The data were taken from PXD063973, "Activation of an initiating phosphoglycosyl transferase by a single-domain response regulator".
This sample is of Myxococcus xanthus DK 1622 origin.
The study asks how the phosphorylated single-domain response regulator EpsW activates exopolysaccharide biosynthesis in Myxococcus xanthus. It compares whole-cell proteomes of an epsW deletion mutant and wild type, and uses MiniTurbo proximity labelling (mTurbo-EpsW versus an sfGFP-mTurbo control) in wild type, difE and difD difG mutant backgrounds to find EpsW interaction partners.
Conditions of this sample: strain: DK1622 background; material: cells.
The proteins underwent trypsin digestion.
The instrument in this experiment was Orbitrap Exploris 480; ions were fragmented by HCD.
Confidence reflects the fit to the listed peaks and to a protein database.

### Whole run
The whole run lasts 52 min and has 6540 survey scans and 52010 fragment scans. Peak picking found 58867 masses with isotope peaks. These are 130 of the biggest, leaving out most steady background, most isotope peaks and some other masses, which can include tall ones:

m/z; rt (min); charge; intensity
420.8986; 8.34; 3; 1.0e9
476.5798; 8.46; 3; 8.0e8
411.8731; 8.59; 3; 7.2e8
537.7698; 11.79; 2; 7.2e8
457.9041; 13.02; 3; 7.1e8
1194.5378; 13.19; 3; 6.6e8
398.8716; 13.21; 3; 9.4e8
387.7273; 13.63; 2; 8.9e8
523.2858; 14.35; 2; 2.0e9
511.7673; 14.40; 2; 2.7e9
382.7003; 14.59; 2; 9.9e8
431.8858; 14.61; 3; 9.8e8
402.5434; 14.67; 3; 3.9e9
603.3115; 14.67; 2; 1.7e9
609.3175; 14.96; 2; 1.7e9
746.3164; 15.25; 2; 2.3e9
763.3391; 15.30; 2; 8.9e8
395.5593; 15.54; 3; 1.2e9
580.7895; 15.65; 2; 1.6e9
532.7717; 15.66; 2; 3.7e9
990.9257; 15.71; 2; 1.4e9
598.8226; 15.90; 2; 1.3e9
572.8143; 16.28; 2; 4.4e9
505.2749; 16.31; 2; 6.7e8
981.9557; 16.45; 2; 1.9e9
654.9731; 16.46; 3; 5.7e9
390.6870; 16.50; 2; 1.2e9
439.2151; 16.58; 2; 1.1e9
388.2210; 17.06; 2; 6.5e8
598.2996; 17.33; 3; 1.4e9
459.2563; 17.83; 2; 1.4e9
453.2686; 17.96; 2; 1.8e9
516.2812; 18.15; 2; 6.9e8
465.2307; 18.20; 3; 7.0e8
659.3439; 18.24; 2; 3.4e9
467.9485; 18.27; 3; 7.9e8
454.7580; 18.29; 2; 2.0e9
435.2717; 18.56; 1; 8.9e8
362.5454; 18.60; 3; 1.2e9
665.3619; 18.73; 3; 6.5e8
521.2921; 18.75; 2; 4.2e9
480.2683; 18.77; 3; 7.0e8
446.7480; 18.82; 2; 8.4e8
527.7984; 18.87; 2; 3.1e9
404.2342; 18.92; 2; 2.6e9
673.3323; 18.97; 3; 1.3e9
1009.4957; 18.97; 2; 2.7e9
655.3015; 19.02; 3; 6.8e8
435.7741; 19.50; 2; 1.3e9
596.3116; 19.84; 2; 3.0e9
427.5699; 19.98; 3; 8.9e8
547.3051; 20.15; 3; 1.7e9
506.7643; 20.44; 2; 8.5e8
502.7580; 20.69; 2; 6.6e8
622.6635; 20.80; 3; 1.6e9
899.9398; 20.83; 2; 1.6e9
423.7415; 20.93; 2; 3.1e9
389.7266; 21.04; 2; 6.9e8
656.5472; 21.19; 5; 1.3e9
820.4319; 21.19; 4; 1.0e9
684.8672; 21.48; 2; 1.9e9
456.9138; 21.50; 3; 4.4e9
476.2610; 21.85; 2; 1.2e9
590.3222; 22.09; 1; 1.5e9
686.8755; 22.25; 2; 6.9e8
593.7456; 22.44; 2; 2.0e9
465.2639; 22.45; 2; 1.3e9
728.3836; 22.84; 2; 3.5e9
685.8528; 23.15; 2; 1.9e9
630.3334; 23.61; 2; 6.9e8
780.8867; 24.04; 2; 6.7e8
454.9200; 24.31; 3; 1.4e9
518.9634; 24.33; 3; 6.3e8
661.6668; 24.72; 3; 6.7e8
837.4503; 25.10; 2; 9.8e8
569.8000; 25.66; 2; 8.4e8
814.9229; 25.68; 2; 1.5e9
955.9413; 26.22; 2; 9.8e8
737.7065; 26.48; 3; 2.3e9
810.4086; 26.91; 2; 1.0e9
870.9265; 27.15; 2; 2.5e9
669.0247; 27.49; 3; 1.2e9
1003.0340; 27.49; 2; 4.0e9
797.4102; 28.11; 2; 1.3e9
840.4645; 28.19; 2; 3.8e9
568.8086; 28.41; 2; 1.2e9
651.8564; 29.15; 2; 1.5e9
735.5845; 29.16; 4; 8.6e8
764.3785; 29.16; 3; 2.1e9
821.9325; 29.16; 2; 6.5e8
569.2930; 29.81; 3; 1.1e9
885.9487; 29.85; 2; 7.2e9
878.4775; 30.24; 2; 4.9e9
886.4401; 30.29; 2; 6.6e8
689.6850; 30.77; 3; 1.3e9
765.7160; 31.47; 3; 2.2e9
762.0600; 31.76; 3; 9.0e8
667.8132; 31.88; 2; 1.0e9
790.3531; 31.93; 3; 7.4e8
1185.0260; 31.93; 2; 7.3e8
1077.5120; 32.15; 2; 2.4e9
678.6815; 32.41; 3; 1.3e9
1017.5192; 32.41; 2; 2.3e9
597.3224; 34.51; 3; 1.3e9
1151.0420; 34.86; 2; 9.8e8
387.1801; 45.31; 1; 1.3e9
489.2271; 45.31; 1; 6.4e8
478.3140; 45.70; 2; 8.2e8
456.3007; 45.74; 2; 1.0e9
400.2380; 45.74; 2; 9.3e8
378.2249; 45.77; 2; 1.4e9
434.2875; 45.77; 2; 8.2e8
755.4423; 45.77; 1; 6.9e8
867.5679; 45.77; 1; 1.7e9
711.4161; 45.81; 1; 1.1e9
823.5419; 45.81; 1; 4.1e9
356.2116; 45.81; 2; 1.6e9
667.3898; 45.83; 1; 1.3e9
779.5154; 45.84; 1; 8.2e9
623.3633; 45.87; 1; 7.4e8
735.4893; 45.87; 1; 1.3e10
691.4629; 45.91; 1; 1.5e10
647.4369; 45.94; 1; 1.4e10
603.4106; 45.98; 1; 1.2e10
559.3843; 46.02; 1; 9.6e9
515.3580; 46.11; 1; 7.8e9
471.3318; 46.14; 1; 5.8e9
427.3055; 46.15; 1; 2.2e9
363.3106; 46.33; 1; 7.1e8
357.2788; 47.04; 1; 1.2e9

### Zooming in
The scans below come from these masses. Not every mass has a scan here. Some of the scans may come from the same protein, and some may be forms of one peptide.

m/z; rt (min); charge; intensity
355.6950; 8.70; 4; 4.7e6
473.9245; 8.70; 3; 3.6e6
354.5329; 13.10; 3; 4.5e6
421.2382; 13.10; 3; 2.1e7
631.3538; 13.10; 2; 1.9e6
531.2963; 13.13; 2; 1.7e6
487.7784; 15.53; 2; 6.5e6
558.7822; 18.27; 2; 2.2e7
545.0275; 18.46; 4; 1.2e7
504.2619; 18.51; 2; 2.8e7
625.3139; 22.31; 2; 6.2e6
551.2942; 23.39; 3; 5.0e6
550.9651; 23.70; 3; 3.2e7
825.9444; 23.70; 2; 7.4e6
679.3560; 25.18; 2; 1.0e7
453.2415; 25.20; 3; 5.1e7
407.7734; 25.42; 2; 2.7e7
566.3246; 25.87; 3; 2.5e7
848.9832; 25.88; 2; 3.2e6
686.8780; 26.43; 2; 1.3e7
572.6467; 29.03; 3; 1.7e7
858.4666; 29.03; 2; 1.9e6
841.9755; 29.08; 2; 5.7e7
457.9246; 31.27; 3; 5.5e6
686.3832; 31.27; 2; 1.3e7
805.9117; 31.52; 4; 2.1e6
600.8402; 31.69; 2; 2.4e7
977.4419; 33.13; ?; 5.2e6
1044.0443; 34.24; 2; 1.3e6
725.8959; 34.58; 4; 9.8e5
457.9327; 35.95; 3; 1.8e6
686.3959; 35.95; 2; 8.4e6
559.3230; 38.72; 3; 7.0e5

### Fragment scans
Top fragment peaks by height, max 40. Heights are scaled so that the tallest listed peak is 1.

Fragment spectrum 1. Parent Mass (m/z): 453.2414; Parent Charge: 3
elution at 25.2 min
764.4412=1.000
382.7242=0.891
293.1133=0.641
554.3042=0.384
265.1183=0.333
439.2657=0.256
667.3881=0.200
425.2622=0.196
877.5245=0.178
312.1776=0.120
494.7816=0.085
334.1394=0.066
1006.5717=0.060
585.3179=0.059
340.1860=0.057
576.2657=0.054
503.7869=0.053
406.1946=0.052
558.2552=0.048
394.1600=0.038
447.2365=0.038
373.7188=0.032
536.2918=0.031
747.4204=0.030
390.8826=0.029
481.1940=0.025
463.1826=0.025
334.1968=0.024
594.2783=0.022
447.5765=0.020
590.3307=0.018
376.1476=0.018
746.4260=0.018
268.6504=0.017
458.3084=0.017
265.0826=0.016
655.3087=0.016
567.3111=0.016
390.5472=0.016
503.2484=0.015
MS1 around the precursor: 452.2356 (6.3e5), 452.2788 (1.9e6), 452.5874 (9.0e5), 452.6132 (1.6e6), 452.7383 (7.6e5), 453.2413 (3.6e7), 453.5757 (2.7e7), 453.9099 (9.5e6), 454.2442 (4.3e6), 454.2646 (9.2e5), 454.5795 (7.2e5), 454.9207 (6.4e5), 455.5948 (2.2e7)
Fragment ions:
- 265.12: internal TY
- 268.65: y4-H2O++
- 293.11: internal YE
- 312.18: y2
- 334.14: b3-H2O
- 334.20: y5++
- 340.19: internal ELP
- 373.72: y6-H2O++
- 376.15: internal TYE-H2O
- 382.72: y6++
- 390.55: y9+++
- 394.16: internal TYE
- 406.19: internal YEL
- 425.26: y3
- 439.27: y7++
- 447.24: parent-H2O+++
- 463.18: b4-H2O
- 481.19: b4
- 494.78: y8-H2O++
- 503.25: internal YELP
- 503.79: y8++
- 536.29: y4-H2O
- 554.30: y4
- 576.27: b5-H2O
- 585.32: y9++
- 590.33: internal PLELH
- 594.28: b5
- 667.39: y5
- 746.43: y6-H2O
- 747.42: y6-NH3
- 764.44: y6
- 877.52: y7
- 1006.57: y8
First choice: STYELPLELHR (confident)
From: CTP synthase (pyrG, Q1DDB7)

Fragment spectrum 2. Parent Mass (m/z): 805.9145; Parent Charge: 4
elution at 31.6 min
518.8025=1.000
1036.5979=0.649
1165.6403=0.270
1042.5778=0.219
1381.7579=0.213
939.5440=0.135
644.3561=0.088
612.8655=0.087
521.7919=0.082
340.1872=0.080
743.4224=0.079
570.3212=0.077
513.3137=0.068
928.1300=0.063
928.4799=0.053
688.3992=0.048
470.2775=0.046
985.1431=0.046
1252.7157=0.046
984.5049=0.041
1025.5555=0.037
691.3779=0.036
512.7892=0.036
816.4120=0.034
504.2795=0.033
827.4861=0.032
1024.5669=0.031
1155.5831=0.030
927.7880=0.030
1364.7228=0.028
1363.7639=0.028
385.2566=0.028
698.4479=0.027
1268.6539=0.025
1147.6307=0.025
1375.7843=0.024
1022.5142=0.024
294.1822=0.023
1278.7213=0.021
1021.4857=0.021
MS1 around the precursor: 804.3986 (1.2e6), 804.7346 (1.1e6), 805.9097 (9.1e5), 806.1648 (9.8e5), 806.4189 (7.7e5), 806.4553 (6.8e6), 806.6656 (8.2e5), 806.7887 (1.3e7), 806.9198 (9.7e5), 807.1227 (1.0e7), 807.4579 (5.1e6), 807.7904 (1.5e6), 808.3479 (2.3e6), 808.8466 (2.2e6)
Fragment ions:
- 927.79: y25+++
- 928.13: y25+++ isotope
- 984.50: y27+++
- 1268.65: y22++
First choice: GVLGLSSANSLEFNEHTPHPVVTLMESQVK (possible)
From: CTP synthase (pyrG, Q1DDB7), if the peptide is right
Another precursor seems to contribute: LIKTELETNPIEPPVVMGAPLR [z=3] - y3 385.26, y5 513.31, y6 644.36, b6 698.45, y7 743.42, b7 827.49, y9 939.54, y10 1036.60, b9 1042.58, y11 1165.64, b11 1252.72, y12 1278.72, y13 1375.78, b12 1381.76

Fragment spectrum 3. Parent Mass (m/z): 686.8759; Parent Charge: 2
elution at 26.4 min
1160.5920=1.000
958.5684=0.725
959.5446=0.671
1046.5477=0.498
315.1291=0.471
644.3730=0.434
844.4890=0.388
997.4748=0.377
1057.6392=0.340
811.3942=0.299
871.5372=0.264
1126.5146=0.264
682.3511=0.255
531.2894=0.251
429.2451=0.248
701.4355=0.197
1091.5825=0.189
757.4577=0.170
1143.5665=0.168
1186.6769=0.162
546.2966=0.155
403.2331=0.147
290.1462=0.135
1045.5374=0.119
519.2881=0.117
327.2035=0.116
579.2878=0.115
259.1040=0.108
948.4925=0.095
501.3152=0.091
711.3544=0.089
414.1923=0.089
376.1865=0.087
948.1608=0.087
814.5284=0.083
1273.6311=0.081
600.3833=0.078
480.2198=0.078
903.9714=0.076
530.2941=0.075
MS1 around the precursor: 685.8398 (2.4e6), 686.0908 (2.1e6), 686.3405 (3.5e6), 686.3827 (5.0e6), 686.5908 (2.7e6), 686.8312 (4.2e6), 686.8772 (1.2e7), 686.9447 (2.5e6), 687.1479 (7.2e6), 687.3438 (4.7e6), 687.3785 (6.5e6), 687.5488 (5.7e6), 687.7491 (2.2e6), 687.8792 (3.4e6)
Fragment ions:
- 290.15: y2
- 327.20: b3
- 403.23: y3
- 531.29: y4
- 644.37: y5
- 757.46: y6
- 844.49: y7
- 1046.55: y9
- 1143.57: y10-NH3
- 1160.59: y10
First choice: VLNSDSILQIDR (confident)
From: Dihydrolipoyl dehydrogenase (lpdA, Q1D4M9)
Another precursor seems to contribute: VFEWEYTAATR [z=2] - b3 376.19, y5 519.29, y6 682.35, y7 811.39, y8 997.47, y9 1126.51

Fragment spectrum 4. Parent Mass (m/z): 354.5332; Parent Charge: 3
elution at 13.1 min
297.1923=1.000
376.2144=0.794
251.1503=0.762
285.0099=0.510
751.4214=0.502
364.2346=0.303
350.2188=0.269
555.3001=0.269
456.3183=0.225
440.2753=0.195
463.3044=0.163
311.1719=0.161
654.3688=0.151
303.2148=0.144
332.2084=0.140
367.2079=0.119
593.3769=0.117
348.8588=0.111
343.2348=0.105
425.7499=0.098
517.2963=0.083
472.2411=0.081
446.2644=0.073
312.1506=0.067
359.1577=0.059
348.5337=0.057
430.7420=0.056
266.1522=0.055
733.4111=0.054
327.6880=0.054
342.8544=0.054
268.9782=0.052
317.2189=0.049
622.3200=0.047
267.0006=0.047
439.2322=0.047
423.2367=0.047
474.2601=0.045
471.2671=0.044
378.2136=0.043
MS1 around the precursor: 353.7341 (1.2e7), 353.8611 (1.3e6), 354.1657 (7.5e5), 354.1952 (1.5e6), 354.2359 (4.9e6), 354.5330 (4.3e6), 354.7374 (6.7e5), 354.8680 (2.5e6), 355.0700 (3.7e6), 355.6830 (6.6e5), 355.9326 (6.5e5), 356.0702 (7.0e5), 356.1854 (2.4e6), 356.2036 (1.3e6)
Fragment ions:
- 303.21: y2
- 311.17: b3
- 327.69: y5++
- 348.53: parent-H2O+++
- 348.86: parent-NH3+++
- 367.21: y6-H2O++
- 376.21: y6++
- 425.75: y7++
- 440.28: y3
- 474.26: y8-NH3++
- 555.30: y4
- 622.32: b6
- 654.37: y5
- 733.41: y6-H2O
- 751.42: y6
First choice: PNVPVDHKR (confident)
From: Dihydrolipoyl dehydrogenase (lpdA, Q1D4M9)

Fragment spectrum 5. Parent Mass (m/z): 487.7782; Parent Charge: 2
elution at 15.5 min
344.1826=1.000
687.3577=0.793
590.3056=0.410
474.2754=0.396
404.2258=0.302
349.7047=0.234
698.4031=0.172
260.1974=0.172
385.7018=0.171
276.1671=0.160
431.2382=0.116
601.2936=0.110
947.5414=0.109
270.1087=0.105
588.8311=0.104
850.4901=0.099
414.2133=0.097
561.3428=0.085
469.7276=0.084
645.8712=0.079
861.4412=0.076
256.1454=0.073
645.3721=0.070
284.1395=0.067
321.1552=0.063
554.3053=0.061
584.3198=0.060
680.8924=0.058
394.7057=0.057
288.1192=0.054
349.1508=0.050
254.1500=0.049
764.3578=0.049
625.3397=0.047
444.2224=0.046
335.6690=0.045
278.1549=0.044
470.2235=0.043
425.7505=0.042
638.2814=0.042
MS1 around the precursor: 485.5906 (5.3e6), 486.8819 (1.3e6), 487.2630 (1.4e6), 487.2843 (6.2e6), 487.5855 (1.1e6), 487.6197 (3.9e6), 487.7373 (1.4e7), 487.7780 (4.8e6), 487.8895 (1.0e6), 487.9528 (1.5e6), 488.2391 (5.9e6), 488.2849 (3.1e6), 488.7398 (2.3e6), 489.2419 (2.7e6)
Fragment ions:
- 278.15: y2
- 349.70: y6++
- 414.21: b3
- 431.24: y7++
- 561.34: y5
- 584.32: b5
- 698.40: y6
First choice: IYHAVIMK (probable)
From: CTP synthase (pyrG, Q1DDB7)

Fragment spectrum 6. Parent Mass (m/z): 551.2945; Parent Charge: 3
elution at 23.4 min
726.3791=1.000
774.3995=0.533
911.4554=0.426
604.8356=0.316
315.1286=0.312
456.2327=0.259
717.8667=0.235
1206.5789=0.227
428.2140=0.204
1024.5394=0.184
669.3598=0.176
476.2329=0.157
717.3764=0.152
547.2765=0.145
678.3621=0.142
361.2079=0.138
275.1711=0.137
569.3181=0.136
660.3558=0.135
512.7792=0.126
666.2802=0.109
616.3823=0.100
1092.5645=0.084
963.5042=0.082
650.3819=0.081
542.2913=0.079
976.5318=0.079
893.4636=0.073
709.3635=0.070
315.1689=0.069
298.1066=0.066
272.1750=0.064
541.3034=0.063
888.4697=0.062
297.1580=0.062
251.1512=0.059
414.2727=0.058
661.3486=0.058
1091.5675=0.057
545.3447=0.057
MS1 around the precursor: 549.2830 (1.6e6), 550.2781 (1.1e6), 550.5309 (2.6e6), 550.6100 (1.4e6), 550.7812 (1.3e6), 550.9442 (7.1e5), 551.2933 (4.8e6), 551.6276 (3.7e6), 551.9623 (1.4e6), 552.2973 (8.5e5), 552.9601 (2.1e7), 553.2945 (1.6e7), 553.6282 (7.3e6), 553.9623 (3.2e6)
Fragment ions:
- 251.15: internal LH
- 297.16: b3-H2O
- 315.13: internal NEA
- 315.17: b3
- 361.21: y3
- 428.21: internal LNEA
- 456.23: y9++
- 476.23: y4
- 512.78: y10++
- 547.28: y5
- 569.32: y11++
- 604.84: y12++
- 660.36: y6
- 669.36: y13++
- 717.38: y7
- 717.87: y14-NH3++
- 726.38: y14++
- 774.40: y8
- 911.46: y9
- 1024.54: y10
First choice: SLNEALLHGGIAN(+0.98)DVK (confident)
From: CTP synthase (pyrG, Q1DDB7)

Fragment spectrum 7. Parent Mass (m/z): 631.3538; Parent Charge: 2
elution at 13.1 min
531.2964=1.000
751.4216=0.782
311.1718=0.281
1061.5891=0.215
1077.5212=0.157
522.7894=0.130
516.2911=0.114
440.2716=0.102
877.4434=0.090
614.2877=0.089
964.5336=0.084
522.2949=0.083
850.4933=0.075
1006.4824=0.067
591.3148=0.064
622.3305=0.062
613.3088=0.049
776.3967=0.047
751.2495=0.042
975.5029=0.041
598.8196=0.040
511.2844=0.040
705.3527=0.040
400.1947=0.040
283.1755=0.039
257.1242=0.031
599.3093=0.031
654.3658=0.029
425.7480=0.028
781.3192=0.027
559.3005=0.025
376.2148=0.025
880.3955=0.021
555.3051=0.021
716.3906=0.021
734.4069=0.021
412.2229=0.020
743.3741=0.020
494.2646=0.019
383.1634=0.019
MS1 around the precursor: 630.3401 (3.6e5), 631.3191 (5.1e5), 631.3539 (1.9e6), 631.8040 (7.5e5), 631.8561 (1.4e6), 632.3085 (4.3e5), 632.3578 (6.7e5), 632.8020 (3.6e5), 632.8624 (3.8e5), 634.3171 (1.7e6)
Relative to scan 4, the neutral mass is about 200.12 Da heavier. The two peak together, so the shorter may have broken off the longer in the ion source. Recurring here: scan 4's y3, y4, y5, y6, y6++ and y7++. Shifted by that mass: that scan's b3 to 511.28 (b5 here).
Fragment ions:
- 311.17: internal PNV
- 376.21: y6++
- 412.22: b4
- 425.75: y7++
- 440.27: y3
- 494.26: b5-NH3
- 511.28: b5
- 522.29: y9-H2O++
- 522.79: y9-NH3++
- 531.30: y9++
- 555.31: y4
- 591.31: b6-NH3
- 654.37: y5
- 734.41: y6-NH3
- 751.42: y6
- 850.49: y7
- 964.53: y8
- 1061.59: y9
First choice: SLPNVPVDHKR (confident)
From: Dihydrolipoyl dehydrogenase (lpdA, Q1D4M9)

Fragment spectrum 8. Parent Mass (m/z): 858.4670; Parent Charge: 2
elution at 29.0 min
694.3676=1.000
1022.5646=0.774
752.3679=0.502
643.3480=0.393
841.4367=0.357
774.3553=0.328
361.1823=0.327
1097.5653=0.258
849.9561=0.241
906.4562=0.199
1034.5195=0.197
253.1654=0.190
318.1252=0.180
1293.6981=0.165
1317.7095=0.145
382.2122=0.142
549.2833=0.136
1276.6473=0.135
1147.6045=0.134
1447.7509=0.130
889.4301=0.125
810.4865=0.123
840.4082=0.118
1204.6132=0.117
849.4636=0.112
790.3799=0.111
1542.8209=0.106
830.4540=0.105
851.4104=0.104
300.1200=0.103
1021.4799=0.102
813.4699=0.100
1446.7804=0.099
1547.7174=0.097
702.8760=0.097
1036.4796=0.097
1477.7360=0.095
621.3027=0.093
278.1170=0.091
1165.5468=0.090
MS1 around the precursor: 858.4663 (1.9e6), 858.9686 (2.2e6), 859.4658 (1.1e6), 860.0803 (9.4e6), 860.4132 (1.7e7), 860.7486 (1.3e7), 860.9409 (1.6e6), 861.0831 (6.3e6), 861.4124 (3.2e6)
Fragment ions:
- 253.17: b2-NH3
- 318.13: y2-NH3
- 382.21: b3-NH3
- 694.37: y5
- 810.49: b7
- 849.46: parent-H2O++
- 849.96: parent-NH3++
- 889.43: y7-NH3
- 906.46: y7
- 1022.56: b9
- 1034.52: y8
- 1147.60: y9
- 1204.61: y10
- 1317.71: y11
First choice: LREIGIQPDFLVC(+57.02)R (probable)
From: CTP synthase (pyrG, Q1DDB7)

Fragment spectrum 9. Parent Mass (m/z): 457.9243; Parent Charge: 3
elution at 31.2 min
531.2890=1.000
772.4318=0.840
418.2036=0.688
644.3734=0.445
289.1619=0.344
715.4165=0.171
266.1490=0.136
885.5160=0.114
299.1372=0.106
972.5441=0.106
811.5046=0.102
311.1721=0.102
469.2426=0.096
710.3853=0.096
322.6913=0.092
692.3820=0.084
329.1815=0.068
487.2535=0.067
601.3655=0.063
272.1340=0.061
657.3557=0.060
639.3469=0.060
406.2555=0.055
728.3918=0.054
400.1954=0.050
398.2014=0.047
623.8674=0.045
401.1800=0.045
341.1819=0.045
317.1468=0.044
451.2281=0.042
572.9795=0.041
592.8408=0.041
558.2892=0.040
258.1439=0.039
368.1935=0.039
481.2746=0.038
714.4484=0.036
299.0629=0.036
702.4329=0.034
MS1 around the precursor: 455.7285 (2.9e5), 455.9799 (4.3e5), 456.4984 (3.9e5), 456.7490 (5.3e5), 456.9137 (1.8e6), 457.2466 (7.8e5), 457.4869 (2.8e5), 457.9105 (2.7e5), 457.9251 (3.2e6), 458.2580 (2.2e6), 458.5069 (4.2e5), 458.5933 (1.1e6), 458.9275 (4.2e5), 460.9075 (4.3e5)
Fragment ions:
- 258.14: internal SIG
- 266.15: y4++
- 272.13: y2-NH3
- 289.16: y2
- 311.17: b4-H2O
- 317.15: internal ASAS
- 322.69: y5++
- 329.18: b4
- 400.20: y3-H2O
- 401.18: y3-NH3
- 418.20: y3
- 469.24: b6-H2O
- 487.25: b6
- 531.29: y4
- 639.35: b8-H2O
- 644.37: y5
- 657.36: b8
- 710.39: b9-H2O
- 715.42: y6
- 728.39: b9
- 772.43: y7
- 885.52: y8
- 972.54: y9
First choice: GLASASIGALLENR (confident)
From: CTP synthase (pyrG, Q1DDB7)

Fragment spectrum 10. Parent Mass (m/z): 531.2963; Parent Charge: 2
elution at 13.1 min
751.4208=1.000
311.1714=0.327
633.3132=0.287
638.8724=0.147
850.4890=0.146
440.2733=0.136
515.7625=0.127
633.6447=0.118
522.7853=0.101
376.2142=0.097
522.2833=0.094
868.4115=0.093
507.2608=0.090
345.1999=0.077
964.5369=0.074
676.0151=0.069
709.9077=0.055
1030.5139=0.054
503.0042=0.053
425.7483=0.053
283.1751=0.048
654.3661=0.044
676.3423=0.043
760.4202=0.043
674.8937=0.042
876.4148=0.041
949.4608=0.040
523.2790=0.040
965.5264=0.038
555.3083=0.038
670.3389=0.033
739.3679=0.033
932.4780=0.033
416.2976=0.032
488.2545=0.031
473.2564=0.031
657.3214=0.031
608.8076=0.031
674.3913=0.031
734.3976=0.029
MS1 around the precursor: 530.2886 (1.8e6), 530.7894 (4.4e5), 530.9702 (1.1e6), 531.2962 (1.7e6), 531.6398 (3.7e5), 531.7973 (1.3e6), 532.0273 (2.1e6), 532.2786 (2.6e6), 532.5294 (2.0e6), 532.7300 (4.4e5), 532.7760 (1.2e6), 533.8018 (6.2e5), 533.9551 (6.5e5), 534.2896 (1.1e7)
Same neutral mass as scan 4, in a different charge state and at about the same time. Recurring here: that scan's b3, y3, y5, y6, y6++ and y7++.
Fragment ions:
- 283.18: a3
- 311.17: b3
- 376.21: y6++
- 425.75: y7++
- 440.27: y3
- 522.79: parent-NH3++
- 654.37: y5
- 734.40: y6-NH3
- 751.42: y6
- 850.49: y7
- 964.54: y8
First choice: PNVPVDHKR (confident)
From: Dihydrolipoyl dehydrogenase (lpdA, Q1D4M9)

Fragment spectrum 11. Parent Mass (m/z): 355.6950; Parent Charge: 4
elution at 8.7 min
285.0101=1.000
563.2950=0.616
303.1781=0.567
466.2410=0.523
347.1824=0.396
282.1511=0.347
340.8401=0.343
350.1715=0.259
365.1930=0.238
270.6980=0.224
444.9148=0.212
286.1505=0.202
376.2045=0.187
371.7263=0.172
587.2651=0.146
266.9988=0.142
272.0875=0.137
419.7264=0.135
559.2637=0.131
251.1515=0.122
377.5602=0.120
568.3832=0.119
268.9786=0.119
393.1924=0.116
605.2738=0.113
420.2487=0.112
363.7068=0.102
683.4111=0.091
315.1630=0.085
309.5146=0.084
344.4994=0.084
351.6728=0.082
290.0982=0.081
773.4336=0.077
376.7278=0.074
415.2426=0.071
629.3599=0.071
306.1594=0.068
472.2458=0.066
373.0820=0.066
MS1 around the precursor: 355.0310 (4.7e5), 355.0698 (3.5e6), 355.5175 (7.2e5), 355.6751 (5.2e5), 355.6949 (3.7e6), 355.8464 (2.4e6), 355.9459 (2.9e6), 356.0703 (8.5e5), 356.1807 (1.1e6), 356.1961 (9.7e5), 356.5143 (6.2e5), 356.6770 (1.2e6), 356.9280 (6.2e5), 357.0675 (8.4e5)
Fragment ions:
- 272.09: b3-H2O
- 282.15: y4++
- 286.15: y2-NH3
- 290.10: b3
- 303.18: y2
- 315.16: b6-H2O++
- 377.56: y9+++
- 444.91: y11+++
- 466.24: y3
- 563.30: y4
- 773.43: y6
First choice: SSDTKKPLPYQR (confident)
From: Uridylate kinase (pyrH, Q1D1I1)

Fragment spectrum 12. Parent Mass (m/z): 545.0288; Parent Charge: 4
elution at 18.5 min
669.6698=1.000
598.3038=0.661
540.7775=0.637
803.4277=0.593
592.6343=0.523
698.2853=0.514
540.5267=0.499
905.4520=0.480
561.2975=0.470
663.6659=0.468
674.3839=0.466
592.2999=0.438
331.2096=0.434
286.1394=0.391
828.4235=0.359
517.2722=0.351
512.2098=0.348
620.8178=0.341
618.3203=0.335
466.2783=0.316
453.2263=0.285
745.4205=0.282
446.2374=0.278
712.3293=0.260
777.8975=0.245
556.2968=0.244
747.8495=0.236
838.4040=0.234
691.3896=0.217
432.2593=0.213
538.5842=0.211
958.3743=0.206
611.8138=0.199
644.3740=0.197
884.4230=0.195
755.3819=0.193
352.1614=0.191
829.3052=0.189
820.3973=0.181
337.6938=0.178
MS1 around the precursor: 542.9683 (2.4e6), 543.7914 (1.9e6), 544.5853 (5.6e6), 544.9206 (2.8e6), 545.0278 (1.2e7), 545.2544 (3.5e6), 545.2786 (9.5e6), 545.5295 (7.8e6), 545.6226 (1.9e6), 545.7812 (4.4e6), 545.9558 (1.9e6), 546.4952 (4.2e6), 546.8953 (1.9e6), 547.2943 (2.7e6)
Fragment ions:
- 286.14: b3
- 331.21: y3
- 352.16: internal DVH
- 446.24: y4
- 517.27: y5
- 540.53: parent-H2O++++
- 540.78: parent-NH3++++
- 556.30: y10++
- 598.30: y17+++
- 611.81: y11-H2O++
- 618.32: y6
- 620.82: y11++
- 669.67: y19+++
- 755.38: y7
- 777.90: y15++
- 820.40: b9-H2O
- 828.42: y16++
- 838.40: b9
- 884.42: y8
First choice: GIDVHTGSAVEKVEHTADGVR (confident)
From: Dihydrolipoyl dehydrogenase (lpdA, Q1D4M9)
Another precursor seems to contribute: HATSDWMELEKER [z=3] - y3 432.26, b5 512.21, y4 561.30, y5 674.38, b6 698.29, y6 803.43, b8 958.37

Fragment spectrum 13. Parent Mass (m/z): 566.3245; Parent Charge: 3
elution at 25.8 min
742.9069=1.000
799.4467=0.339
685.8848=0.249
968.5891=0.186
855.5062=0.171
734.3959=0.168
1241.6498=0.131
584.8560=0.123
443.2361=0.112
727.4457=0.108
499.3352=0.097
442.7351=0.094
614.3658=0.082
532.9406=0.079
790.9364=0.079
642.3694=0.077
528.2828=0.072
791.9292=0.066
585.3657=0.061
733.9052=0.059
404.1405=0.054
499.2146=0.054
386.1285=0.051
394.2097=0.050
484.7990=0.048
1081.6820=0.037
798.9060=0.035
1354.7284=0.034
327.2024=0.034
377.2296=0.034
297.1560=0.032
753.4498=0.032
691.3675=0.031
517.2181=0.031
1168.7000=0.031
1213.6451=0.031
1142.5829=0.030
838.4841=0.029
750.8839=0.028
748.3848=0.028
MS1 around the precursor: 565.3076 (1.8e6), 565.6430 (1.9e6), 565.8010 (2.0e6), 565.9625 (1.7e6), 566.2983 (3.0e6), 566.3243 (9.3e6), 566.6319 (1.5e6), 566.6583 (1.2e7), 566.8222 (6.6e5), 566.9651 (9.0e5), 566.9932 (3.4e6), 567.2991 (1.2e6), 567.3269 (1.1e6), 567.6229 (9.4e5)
Compared with scan 3, the neutral mass is about 324.21 Da heavier. Shared peaks include scan 3's b3. Shifted by that mass: that scan's y2 to 614.37 (y5 here), y3 to 727.45 (y6 here), y4 to 855.51 (y7 here), y5 to 968.59 (y8 here), y6 to 1081.68 (y9 here).
Fragment ions:
- 327.20: b3
- 404.14: internal NSDS
- 484.80: y8++
- 499.34: y4
- 584.86: y10++
- 614.37: y5
- 642.37: y11++
- 685.88: y12++
- 727.45: y6
- 733.91: y13-H2O++
- 734.40: y13-NH3++
- 742.91: y13++
- 790.94: y14-NH3++
- 799.45: y14++
- 838.48: y7-NH3
- 855.51: y7
- 968.59: y8
- 1081.68: y9
- 1168.70: y10
- 1354.73: b12
First choice: VLNSDSILQIDRVPK (confident)
From: Dihydrolipoyl dehydrogenase (lpdA, Q1D4M9)

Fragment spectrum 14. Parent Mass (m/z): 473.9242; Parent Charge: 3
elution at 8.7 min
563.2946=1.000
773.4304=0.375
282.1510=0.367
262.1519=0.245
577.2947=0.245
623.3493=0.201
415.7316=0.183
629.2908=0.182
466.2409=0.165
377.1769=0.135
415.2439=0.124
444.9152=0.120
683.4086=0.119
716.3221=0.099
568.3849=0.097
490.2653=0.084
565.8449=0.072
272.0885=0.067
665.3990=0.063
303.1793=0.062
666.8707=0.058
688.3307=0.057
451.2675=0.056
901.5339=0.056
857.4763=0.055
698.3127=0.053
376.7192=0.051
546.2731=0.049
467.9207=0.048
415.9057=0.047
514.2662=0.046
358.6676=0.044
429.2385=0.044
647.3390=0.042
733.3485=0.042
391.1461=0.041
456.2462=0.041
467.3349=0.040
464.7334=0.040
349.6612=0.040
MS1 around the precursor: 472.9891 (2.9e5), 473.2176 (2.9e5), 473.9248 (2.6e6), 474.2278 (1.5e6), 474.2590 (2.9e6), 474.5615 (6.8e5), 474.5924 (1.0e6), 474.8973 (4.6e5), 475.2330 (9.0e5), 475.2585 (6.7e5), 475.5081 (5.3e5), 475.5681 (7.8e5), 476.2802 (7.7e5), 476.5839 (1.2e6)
The same neutral mass as scan 11, at another charge and at about the same time. Shared peaks include that scan's y2, y3, y4, y4++, y6 and y11+++.
Fragment ions:
- 272.09: b3-H2O
- 282.15: y4++
- 303.18: y2
- 391.15: b4
- 415.91: y10+++
- 429.24: b8++
- 444.92: y11+++
- 451.27: y7++
- 466.24: y3
- 467.33: internal KKPL
- 467.92: parent-H2O+++
- 546.27: y4-NH3
- 563.29: y4
- 565.84: y9++
- 623.35: y10++
- 647.34: b6
- 666.87: y11++
- 773.43: y6
- 857.48: b8
- 901.53: y7
First choice: SSDTKKPLPYQR (confident)
From: Uridylate kinase (pyrH, Q1D1I1)
Another precursor seems to contribute: IREDDSQSLDSR [z=3] - y2 262.15, y3 377.18, y4 490.27, b4 514.27, y5 577.29, b5 629.29, b6 716.32

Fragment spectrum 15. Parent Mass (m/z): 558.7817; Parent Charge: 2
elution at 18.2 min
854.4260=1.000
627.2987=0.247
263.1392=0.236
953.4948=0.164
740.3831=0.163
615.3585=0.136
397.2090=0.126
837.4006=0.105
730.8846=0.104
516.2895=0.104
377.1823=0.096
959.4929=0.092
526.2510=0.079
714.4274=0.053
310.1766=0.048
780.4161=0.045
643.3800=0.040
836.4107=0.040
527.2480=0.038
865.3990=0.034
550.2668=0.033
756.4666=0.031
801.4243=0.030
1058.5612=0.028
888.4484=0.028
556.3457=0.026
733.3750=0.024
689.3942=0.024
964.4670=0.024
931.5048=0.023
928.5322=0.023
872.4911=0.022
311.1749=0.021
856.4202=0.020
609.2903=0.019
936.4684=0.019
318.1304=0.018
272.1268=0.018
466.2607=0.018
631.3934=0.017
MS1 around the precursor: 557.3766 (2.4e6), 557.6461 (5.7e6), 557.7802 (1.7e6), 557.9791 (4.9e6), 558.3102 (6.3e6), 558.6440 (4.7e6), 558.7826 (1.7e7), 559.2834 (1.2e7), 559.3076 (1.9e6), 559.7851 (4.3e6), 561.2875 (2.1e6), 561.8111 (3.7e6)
Fragment ions:
- 263.14: b2
- 310.18: y2
- 318.13: internal TES
- 377.18: b3
- 397.21: y3
- 526.25: y4
- 550.27: parent-NH3++
- 609.29: y5-H2O
- 627.30: y5
- 740.38: y6
- 836.41: y7-H2O
- 837.40: y7-NH3
- 854.43: y7
- 936.47: y8-NH3
- 953.49: y8
First choice: YVNLTESYK (confident)
From: CTP synthase (pyrG, Q1DDB7)

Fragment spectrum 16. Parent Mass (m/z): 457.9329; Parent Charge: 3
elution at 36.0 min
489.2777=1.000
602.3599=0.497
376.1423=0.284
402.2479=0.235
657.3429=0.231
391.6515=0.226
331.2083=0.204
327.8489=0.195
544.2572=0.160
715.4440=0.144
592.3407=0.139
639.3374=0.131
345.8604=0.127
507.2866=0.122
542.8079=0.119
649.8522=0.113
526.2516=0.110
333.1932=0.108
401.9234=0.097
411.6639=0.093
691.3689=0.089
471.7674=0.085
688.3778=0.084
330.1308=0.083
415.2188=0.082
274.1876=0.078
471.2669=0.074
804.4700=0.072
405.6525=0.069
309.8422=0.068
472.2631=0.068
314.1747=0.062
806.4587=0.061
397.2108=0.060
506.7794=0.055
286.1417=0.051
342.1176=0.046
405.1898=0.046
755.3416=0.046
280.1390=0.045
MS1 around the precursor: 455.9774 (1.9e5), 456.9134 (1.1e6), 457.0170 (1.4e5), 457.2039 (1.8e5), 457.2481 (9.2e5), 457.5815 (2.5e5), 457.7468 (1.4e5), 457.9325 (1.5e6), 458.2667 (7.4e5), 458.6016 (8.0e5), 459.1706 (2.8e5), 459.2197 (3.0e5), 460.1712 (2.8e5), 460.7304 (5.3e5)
Fragment ions:
- 330.13: internal EAE
- 331.21: y3
- 397.21: b4-H2O
- 402.25: y4
- 415.22: b4
- 471.27: y5-H2O
- 489.28: y5
- 526.25: b5-H2O
- 544.26: b5
- 602.36: y6
- 639.34: b6-H2O
- 657.34: b6
- 715.44: y7
First choice: TLEAEILLSAVGR (confident)
From: Dihydrolipoyl dehydrogenase (lpdA, Q1D4M9)

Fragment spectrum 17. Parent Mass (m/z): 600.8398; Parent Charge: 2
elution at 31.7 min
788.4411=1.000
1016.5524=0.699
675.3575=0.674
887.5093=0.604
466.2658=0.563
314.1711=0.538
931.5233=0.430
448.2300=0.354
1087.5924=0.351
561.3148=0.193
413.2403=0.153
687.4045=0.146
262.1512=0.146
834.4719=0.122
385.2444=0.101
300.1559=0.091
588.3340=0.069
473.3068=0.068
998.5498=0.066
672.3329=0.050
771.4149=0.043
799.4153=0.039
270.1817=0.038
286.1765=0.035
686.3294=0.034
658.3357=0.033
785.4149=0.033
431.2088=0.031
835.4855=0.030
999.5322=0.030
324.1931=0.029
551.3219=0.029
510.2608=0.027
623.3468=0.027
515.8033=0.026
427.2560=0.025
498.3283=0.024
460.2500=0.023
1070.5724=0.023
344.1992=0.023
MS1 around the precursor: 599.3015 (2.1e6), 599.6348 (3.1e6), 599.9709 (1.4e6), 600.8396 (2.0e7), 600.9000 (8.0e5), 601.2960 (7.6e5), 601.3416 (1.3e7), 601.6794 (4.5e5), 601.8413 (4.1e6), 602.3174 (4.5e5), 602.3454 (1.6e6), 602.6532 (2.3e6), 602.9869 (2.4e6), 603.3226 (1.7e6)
Fragment ions:
- 262.15: y2
- 286.18: a3
- 300.16: internal AEV
- 314.17: b3
- 385.24: a4
- 413.24: b4
- 431.21: y3-NH3
- 448.23: y3
- 561.31: y4
- 658.34: y5-NH3
- 675.36: y5
- 771.41: y6-NH3
- 788.44: y6
- 887.51: y7
- 998.55: y8-H2O
- 999.53: y8-NH3
- 1016.55: y8
- 1070.57: y9-NH3
- 1087.59: y9
First choice: LAEVLNIWSR (confident)
From: CTP synthase (pyrG, Q1DDB7)

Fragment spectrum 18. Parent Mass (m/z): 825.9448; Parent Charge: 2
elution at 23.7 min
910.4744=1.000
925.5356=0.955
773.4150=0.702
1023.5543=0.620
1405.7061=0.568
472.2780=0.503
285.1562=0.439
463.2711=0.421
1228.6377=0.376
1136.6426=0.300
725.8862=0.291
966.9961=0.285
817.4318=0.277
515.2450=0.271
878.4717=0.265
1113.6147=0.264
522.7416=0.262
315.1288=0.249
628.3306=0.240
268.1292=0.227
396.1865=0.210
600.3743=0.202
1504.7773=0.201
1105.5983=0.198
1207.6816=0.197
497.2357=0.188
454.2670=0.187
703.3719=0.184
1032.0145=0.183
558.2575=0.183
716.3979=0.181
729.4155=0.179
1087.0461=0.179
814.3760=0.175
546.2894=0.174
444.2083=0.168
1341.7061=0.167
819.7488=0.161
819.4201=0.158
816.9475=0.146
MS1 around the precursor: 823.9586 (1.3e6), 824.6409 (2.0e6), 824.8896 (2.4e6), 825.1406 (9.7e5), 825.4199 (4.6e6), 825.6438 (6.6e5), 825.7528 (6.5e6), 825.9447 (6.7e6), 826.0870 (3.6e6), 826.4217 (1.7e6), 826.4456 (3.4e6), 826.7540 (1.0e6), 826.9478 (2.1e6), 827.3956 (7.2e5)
Against scan 6, this peptide measures about 0.99 Da lighter. Moved by the same mass: that scan's y5 to 546.29, y7 to 716.40, y8 to 773.42, y9 to 910.47, y10 to 1023.55.
Fragment ions:
- 315.13: internal NEA
- 444.21: b4
- 497.24: b5-H2O
- 515.25: b5
- 546.29: y5
- 628.33: b6
- 716.40: y7
- 725.89: y14++
- 773.42: y8
- 816.95: parent-H2O++
- 817.43: parent-NH3++
- 878.47: b8
- 910.47: y9
- 1023.55: y10
- 1105.60: b11
- 1136.64: y11
- 1207.68: y12
- 1405.71: b14
- 1504.78: b15
First choice: SLNEALLHGGIANDVK (confident)
From: CTP synthase (pyrG, Q1DDB7)
Another precursor seems to contribute: QGVQEGSQFTALDSTPVEKPLDK [z=3] - b3 285.16, y4 472.28, y5 600.37, y6 729.42, y8 925.54, y10 1113.61, y11 1228.64

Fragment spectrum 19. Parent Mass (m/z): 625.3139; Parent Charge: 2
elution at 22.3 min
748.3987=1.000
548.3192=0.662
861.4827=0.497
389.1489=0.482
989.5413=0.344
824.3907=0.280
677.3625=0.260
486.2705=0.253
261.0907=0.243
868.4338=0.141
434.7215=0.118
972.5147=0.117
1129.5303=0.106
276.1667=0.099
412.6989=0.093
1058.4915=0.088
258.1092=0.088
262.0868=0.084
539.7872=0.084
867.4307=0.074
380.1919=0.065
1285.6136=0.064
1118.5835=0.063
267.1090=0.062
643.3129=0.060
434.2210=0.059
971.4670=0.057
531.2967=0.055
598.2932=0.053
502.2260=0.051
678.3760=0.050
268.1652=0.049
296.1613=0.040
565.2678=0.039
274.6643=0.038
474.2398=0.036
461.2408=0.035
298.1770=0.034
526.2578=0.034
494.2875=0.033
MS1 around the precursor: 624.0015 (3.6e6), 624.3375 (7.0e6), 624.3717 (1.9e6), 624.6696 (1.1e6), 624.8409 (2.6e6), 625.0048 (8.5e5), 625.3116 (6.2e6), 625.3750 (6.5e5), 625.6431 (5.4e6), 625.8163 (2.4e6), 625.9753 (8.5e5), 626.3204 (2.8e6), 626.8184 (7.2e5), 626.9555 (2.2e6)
Fragment ions:
- 258.11: internal EQ
- 261.09: b2
- 389.15: b3
- 486.27: y8-H2O++
- 531.30: y4-NH3
- 548.32: y4
- 677.36: y5
- 748.40: y6
- 861.48: y7
- 972.51: y8-NH3
- 989.54: y8
- 1058.49: b9-NH3
- 1118.58: y9
First choice: MEQIAEPYIR (confident)
From: Uridylate kinase (pyrH, Q1D1I1)

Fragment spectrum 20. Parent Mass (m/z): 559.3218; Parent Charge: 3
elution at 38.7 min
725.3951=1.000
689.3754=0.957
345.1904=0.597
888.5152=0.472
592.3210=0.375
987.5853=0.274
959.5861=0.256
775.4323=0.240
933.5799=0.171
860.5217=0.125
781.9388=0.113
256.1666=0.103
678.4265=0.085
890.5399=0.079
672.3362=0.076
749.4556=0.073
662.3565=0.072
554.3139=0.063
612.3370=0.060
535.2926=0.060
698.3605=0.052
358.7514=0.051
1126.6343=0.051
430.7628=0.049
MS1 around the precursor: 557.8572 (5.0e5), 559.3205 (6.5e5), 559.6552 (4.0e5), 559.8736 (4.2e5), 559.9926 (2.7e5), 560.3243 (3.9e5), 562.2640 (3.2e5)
Fragment ions:
- 345.19: y7++
- 592.32: y6
- 689.38: y7
- 725.40: y15++
- 775.43: b8
- 781.94: y16++
- 860.52: a9
- 888.52: b9
- 959.59: a10
- 987.59: b10
First choice: LLAGVDAILVPGGFGVR with a sodium ion in place of a proton (+21.982 Da); the site is not settled (probable)
From: CTP synthase (pyrG, Q1DDB7)

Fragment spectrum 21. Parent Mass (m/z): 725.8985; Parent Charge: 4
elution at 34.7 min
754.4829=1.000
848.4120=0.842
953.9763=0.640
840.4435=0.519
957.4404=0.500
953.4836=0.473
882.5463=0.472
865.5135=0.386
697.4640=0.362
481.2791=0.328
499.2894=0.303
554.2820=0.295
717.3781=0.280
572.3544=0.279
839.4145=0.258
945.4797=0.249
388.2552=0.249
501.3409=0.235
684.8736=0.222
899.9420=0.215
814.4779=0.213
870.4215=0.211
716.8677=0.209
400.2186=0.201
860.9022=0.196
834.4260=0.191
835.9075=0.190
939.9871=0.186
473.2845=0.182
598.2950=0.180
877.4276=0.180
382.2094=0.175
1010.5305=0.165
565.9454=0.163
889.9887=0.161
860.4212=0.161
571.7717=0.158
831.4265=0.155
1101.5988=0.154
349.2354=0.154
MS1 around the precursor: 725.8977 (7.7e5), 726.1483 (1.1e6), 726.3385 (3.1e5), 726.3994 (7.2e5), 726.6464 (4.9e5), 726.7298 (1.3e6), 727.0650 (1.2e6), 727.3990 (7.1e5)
Fragment ions:
- 349.24: y7++
- 382.21: internal QGPV
- 388.26: y4
- 501.34: y5
- 565.95: b15+++
- 598.30: b16+++
- 697.46: y7
- 754.48: y8
- 839.41: b15-H2O++
- 848.41: b15++
- 865.51: y9-NH3
- 882.55: y9
- 953.48: b17++
First choice: TFDLMLHNDKNTPPAPLLQGPVIALGK (probable)
From: Uncharacterized protein (MXAN_0044, Q1DG96)
Another precursor seems to contribute: AGATVVPVDPGLSEAELVNIAR [z=3] - b5 400.22, y4 473.28, b6 499.29, y5 572.35, y7 814.48, y10 1101.60

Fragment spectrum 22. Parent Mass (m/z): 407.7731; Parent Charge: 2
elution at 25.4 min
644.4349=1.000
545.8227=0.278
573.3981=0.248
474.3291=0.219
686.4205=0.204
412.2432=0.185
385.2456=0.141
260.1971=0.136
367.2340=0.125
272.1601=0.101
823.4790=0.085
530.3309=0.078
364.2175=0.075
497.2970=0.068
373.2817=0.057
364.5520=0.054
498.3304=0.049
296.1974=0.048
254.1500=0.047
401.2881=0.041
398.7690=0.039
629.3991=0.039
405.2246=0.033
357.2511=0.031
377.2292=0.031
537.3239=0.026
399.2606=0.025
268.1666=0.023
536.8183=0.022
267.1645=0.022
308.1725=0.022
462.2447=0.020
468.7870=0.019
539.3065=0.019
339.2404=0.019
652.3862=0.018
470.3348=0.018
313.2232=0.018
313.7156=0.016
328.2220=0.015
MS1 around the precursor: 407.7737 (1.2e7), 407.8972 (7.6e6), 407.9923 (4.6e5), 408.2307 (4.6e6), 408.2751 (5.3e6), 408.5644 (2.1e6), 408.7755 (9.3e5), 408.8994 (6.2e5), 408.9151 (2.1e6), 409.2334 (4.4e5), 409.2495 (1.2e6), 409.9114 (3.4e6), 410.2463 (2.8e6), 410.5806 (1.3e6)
Fragment ions:
- 254.15: internal AVT-H2O
- 260.20: y2
- 272.16: internal AVT
- 313.72: y6-H2O++
- 328.22: internal TLI
- 373.28: y3
- 385.25: internal LAVT
- 398.77: parent-H2O++
- 399.26: parent-NH3++
- 474.33: y4
- 573.40: y5
- 644.43: y6
First choice: GLAVTLIK (confident)
From: CTP synthase (pyrG, Q1DDB7)
Another precursor seems to contribute: MPGLHGVELLR [z=3] - y3 401.29, y4 530.33, y5 629.40, y6 686.42, y7 823.48

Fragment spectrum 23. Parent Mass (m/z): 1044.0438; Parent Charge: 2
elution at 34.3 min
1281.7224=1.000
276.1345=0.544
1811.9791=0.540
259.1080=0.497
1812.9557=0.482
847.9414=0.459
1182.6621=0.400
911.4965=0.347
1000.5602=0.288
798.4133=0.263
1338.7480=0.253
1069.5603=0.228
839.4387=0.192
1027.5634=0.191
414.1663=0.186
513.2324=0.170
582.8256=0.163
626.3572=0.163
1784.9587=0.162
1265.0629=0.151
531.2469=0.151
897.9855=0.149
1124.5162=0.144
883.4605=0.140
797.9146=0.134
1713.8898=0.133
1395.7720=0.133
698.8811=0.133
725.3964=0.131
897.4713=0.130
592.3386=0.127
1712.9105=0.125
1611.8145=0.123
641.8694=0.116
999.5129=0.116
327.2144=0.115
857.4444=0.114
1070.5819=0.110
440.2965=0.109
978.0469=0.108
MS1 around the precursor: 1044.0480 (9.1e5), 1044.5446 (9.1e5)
Fragment ions:
- 276.13: y2
- 327.21: b3
- 440.30: b4
- 582.83: b12-H2O++
- 626.36: b6
- 797.91: b17-NH3++
- 798.41: b8
- 847.94: b18-H2O++
- 897.47: b19-H2O++
- 911.50: b9
- 999.51: b20++
- 1069.56: b11
- 1182.66: b12
- 1281.72: b13
- 1338.75: b14
- 1395.77: b15
- 1611.81: b17
- 1712.91: b18
- 1811.98: b19
First choice: RAVLGEGDIGTLVGGSETVWA (confident)
From: Uridylate kinase (pyrH, Q1D1I1)

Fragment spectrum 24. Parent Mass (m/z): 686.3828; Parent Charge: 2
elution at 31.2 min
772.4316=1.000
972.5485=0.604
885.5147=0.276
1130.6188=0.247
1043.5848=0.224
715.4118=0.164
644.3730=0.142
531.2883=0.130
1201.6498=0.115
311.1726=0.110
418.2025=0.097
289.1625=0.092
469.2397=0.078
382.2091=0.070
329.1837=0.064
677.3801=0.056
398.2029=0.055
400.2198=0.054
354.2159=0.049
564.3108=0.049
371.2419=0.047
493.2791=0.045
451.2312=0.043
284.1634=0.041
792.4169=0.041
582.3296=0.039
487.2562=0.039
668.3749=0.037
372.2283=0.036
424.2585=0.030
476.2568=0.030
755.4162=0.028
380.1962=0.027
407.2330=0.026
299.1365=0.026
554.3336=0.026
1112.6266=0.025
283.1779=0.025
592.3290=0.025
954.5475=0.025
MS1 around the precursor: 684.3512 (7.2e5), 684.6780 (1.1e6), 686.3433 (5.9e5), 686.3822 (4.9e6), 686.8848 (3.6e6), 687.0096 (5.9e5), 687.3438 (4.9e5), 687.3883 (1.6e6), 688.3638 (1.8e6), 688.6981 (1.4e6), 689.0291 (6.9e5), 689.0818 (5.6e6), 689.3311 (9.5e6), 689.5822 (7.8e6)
The same neutral mass as scan 9, in a different charge state and at about the same time. The peaks in common include that scan's y2, y3, y4, y5, y6, y7, y8 and y9.
Fragment ions:
- 289.16: y2
- 311.17: b4-H2O
- 329.18: b4
- 382.21: b5-H2O
- 400.22: b5
- 418.20: y3
- 469.24: b6-H2O
- 487.26: b6
- 531.29: y4
- 582.33: b7-H2O
- 592.33: y12-H2O++
- 644.37: y5
- 677.38: parent-H2O++
- 715.41: y6
- 772.43: y7
- 885.51: y8
- 972.55: y9
- 1043.58: y10
- 1130.62: y11
- 1201.65: y12
First choice: GLASASIGALLENR (confident)
From: CTP synthase (pyrG, Q1DDB7)

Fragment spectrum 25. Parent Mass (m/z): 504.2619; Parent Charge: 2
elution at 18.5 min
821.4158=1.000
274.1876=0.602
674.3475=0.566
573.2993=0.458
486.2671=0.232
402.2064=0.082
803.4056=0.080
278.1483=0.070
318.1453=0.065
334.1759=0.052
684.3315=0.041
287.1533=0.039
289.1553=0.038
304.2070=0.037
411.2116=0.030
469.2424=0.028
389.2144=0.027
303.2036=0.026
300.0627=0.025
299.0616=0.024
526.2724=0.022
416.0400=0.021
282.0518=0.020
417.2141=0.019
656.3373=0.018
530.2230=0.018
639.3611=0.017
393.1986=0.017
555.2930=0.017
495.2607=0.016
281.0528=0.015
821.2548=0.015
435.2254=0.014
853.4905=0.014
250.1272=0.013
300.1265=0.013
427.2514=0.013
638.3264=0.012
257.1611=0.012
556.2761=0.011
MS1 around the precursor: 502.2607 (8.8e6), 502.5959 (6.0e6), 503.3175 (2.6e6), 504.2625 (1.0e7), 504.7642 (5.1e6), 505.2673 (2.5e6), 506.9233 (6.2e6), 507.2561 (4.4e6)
Fragment ions:
- 257.16: y2-NH3
- 274.19: y2
- 278.15: y5-H2O++
- 287.15: y5++
- 334.18: b3
- 389.21: y3
- 402.21: y7-H2O++
- 411.21: y7++
- 417.21: b4-H2O
- 435.23: b4
- 469.24: y4-NH3
- 486.27: y4
- 495.26: parent-H2O++
- 555.29: y5-H2O
- 556.28: y5-NH3
- 573.30: y5
- 656.34: y6-H2O
- 674.35: y6
- 803.41: y7-H2O
- 821.42: y7
First choice: SVFTSPDVR (confident)
From: CTP synthase (pyrG, Q1DDB7)

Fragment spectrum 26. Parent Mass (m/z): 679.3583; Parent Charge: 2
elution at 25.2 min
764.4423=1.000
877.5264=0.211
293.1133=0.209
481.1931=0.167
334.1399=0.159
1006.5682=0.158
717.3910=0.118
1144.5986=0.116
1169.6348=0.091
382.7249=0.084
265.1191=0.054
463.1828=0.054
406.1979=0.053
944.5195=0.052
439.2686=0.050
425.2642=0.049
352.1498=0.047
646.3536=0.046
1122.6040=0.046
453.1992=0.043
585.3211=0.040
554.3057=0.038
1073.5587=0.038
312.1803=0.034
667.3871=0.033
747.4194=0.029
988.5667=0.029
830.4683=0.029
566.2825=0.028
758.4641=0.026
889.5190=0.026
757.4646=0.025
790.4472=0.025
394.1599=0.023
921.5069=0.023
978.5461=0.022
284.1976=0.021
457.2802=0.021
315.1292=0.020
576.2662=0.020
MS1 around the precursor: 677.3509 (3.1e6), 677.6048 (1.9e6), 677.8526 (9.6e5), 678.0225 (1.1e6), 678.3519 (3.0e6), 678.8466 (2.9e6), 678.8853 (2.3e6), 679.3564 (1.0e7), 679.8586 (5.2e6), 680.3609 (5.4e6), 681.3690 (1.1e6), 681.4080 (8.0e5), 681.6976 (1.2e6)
The same neutral mass as scan 1, at another charge and at about the same time. The peaks in common include scan 1's y4, y5, y6, y6++, y7, y7++, y8 and y9++.
Fragment ions:
- 265.12: internal TY
- 293.11: internal YE
- 312.18: y2
- 334.14: b3-H2O
- 352.15: b3
- 382.72: y6++
- 394.16: internal TYE
- 406.20: internal YEL
- 425.26: y3
- 439.27: y7++
- 453.20: a4
- 463.18: b4-H2O
- 481.19: b4
- 554.31: y4
- 576.27: b5-H2O
- 585.32: y9++
- 667.39: y5
- 747.42: y6-NH3
- 764.44: y6
- 877.53: y7
- 988.57: y8-H2O
- 1006.57: y8
- 1169.63: y9
First choice: STYELPLELHR (confident)
From: CTP synthase (pyrG, Q1DDB7)

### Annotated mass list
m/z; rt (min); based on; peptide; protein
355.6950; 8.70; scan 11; SSDTKKPLPYQR; pyrH
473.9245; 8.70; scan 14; SSDTKKPLPYQR; pyrH
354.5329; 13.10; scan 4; PNVPVDHKR; lpdA
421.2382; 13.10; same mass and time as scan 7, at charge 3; SLPNVPVDHKR; lpdA
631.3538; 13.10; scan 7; SLPNVPVDHKR; lpdA
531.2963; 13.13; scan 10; PNVPVDHKR; lpdA
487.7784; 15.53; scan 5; IYHAVIMK; pyrG
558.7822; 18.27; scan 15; YVNLTESYK; pyrG
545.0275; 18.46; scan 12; GIDVHTGSAVEKVEHTADGVR; lpdA
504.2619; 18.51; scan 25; SVFTSPDVR; pyrG
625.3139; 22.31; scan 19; MEQIAEPYIR; pyrH
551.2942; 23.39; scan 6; SLNEALLHGGIAN(+0.98)DVK; pyrG
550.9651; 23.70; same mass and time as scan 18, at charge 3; SLNEALLHGGIANDVK; pyrG
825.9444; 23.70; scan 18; SLNEALLHGGIANDVK; pyrG
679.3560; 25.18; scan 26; STYELPLELHR; pyrG
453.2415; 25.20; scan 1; STYELPLELHR; pyrG
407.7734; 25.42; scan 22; GLAVTLIK; pyrG
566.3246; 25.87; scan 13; VLNSDSILQIDRVPK; lpdA
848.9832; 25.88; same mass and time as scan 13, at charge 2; VLNSDSILQIDRVPK; lpdA
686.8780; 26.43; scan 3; VLNSDSILQIDR; lpdA
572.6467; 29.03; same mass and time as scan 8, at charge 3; LREIGIQPDFLVC(+57.02)R; pyrG
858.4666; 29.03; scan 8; LREIGIQPDFLVC(+57.02)R; pyrG
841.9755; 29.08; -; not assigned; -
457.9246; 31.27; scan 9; GLASASIGALLENR; pyrG
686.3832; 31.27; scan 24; GLASASIGALLENR; pyrG
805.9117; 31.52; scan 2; GVLGLSSANSLEFNEHTPHPVVTLMESQVK (uncertain); pyrG, if the peptide is right
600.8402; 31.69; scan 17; LAEVLNIWSR; pyrG
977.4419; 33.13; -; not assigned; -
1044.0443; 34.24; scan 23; RAVLGEGDIGTLVGGSETVWA; pyrH
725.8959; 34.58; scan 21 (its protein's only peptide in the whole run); TFDLMLHNDKNTPPAPLLQGPVIALGK; Uncharacterized protein (Q1DG96) (rests on one peptide)
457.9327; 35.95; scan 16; TLEAEILLSAVGR; lpdA
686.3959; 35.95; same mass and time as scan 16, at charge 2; TLEAEILLSAVGR; lpdA
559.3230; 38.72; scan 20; LLAGVDAILVPGGFGVR, carrying a sodium ion in place of a proton (+21.982 Da) at an undetermined site; pyrG

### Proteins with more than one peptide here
- Scans 1, 5, 6, 8, 9, 15, 17, 18, 20, 22, 24, 25 and 26: 10 peptides of CTP synthase (pyrG, Q1DDB7). These scans cover residues 22-43, 98-105, 201-214, 237-256, 263-272, 302-326 and 345-361 of its 546 residues. Scan 2 may belong here too.
- Scans 3, 4, 7, 10, 12, 13 and 16: 6 peptides of Dihydrolipoyl dehydrogenase (lpdA, Q1D4M9). These scans cover residues 150-175, 229-249 and 260-272 of its 465 residues.
- Scans 11, 14, 19 and 23: 3 peptides of Uridylate kinase (pyrH, Q1D1I1). These scans cover residues 2-13, 112-121 and 230-250 of its 250 residues.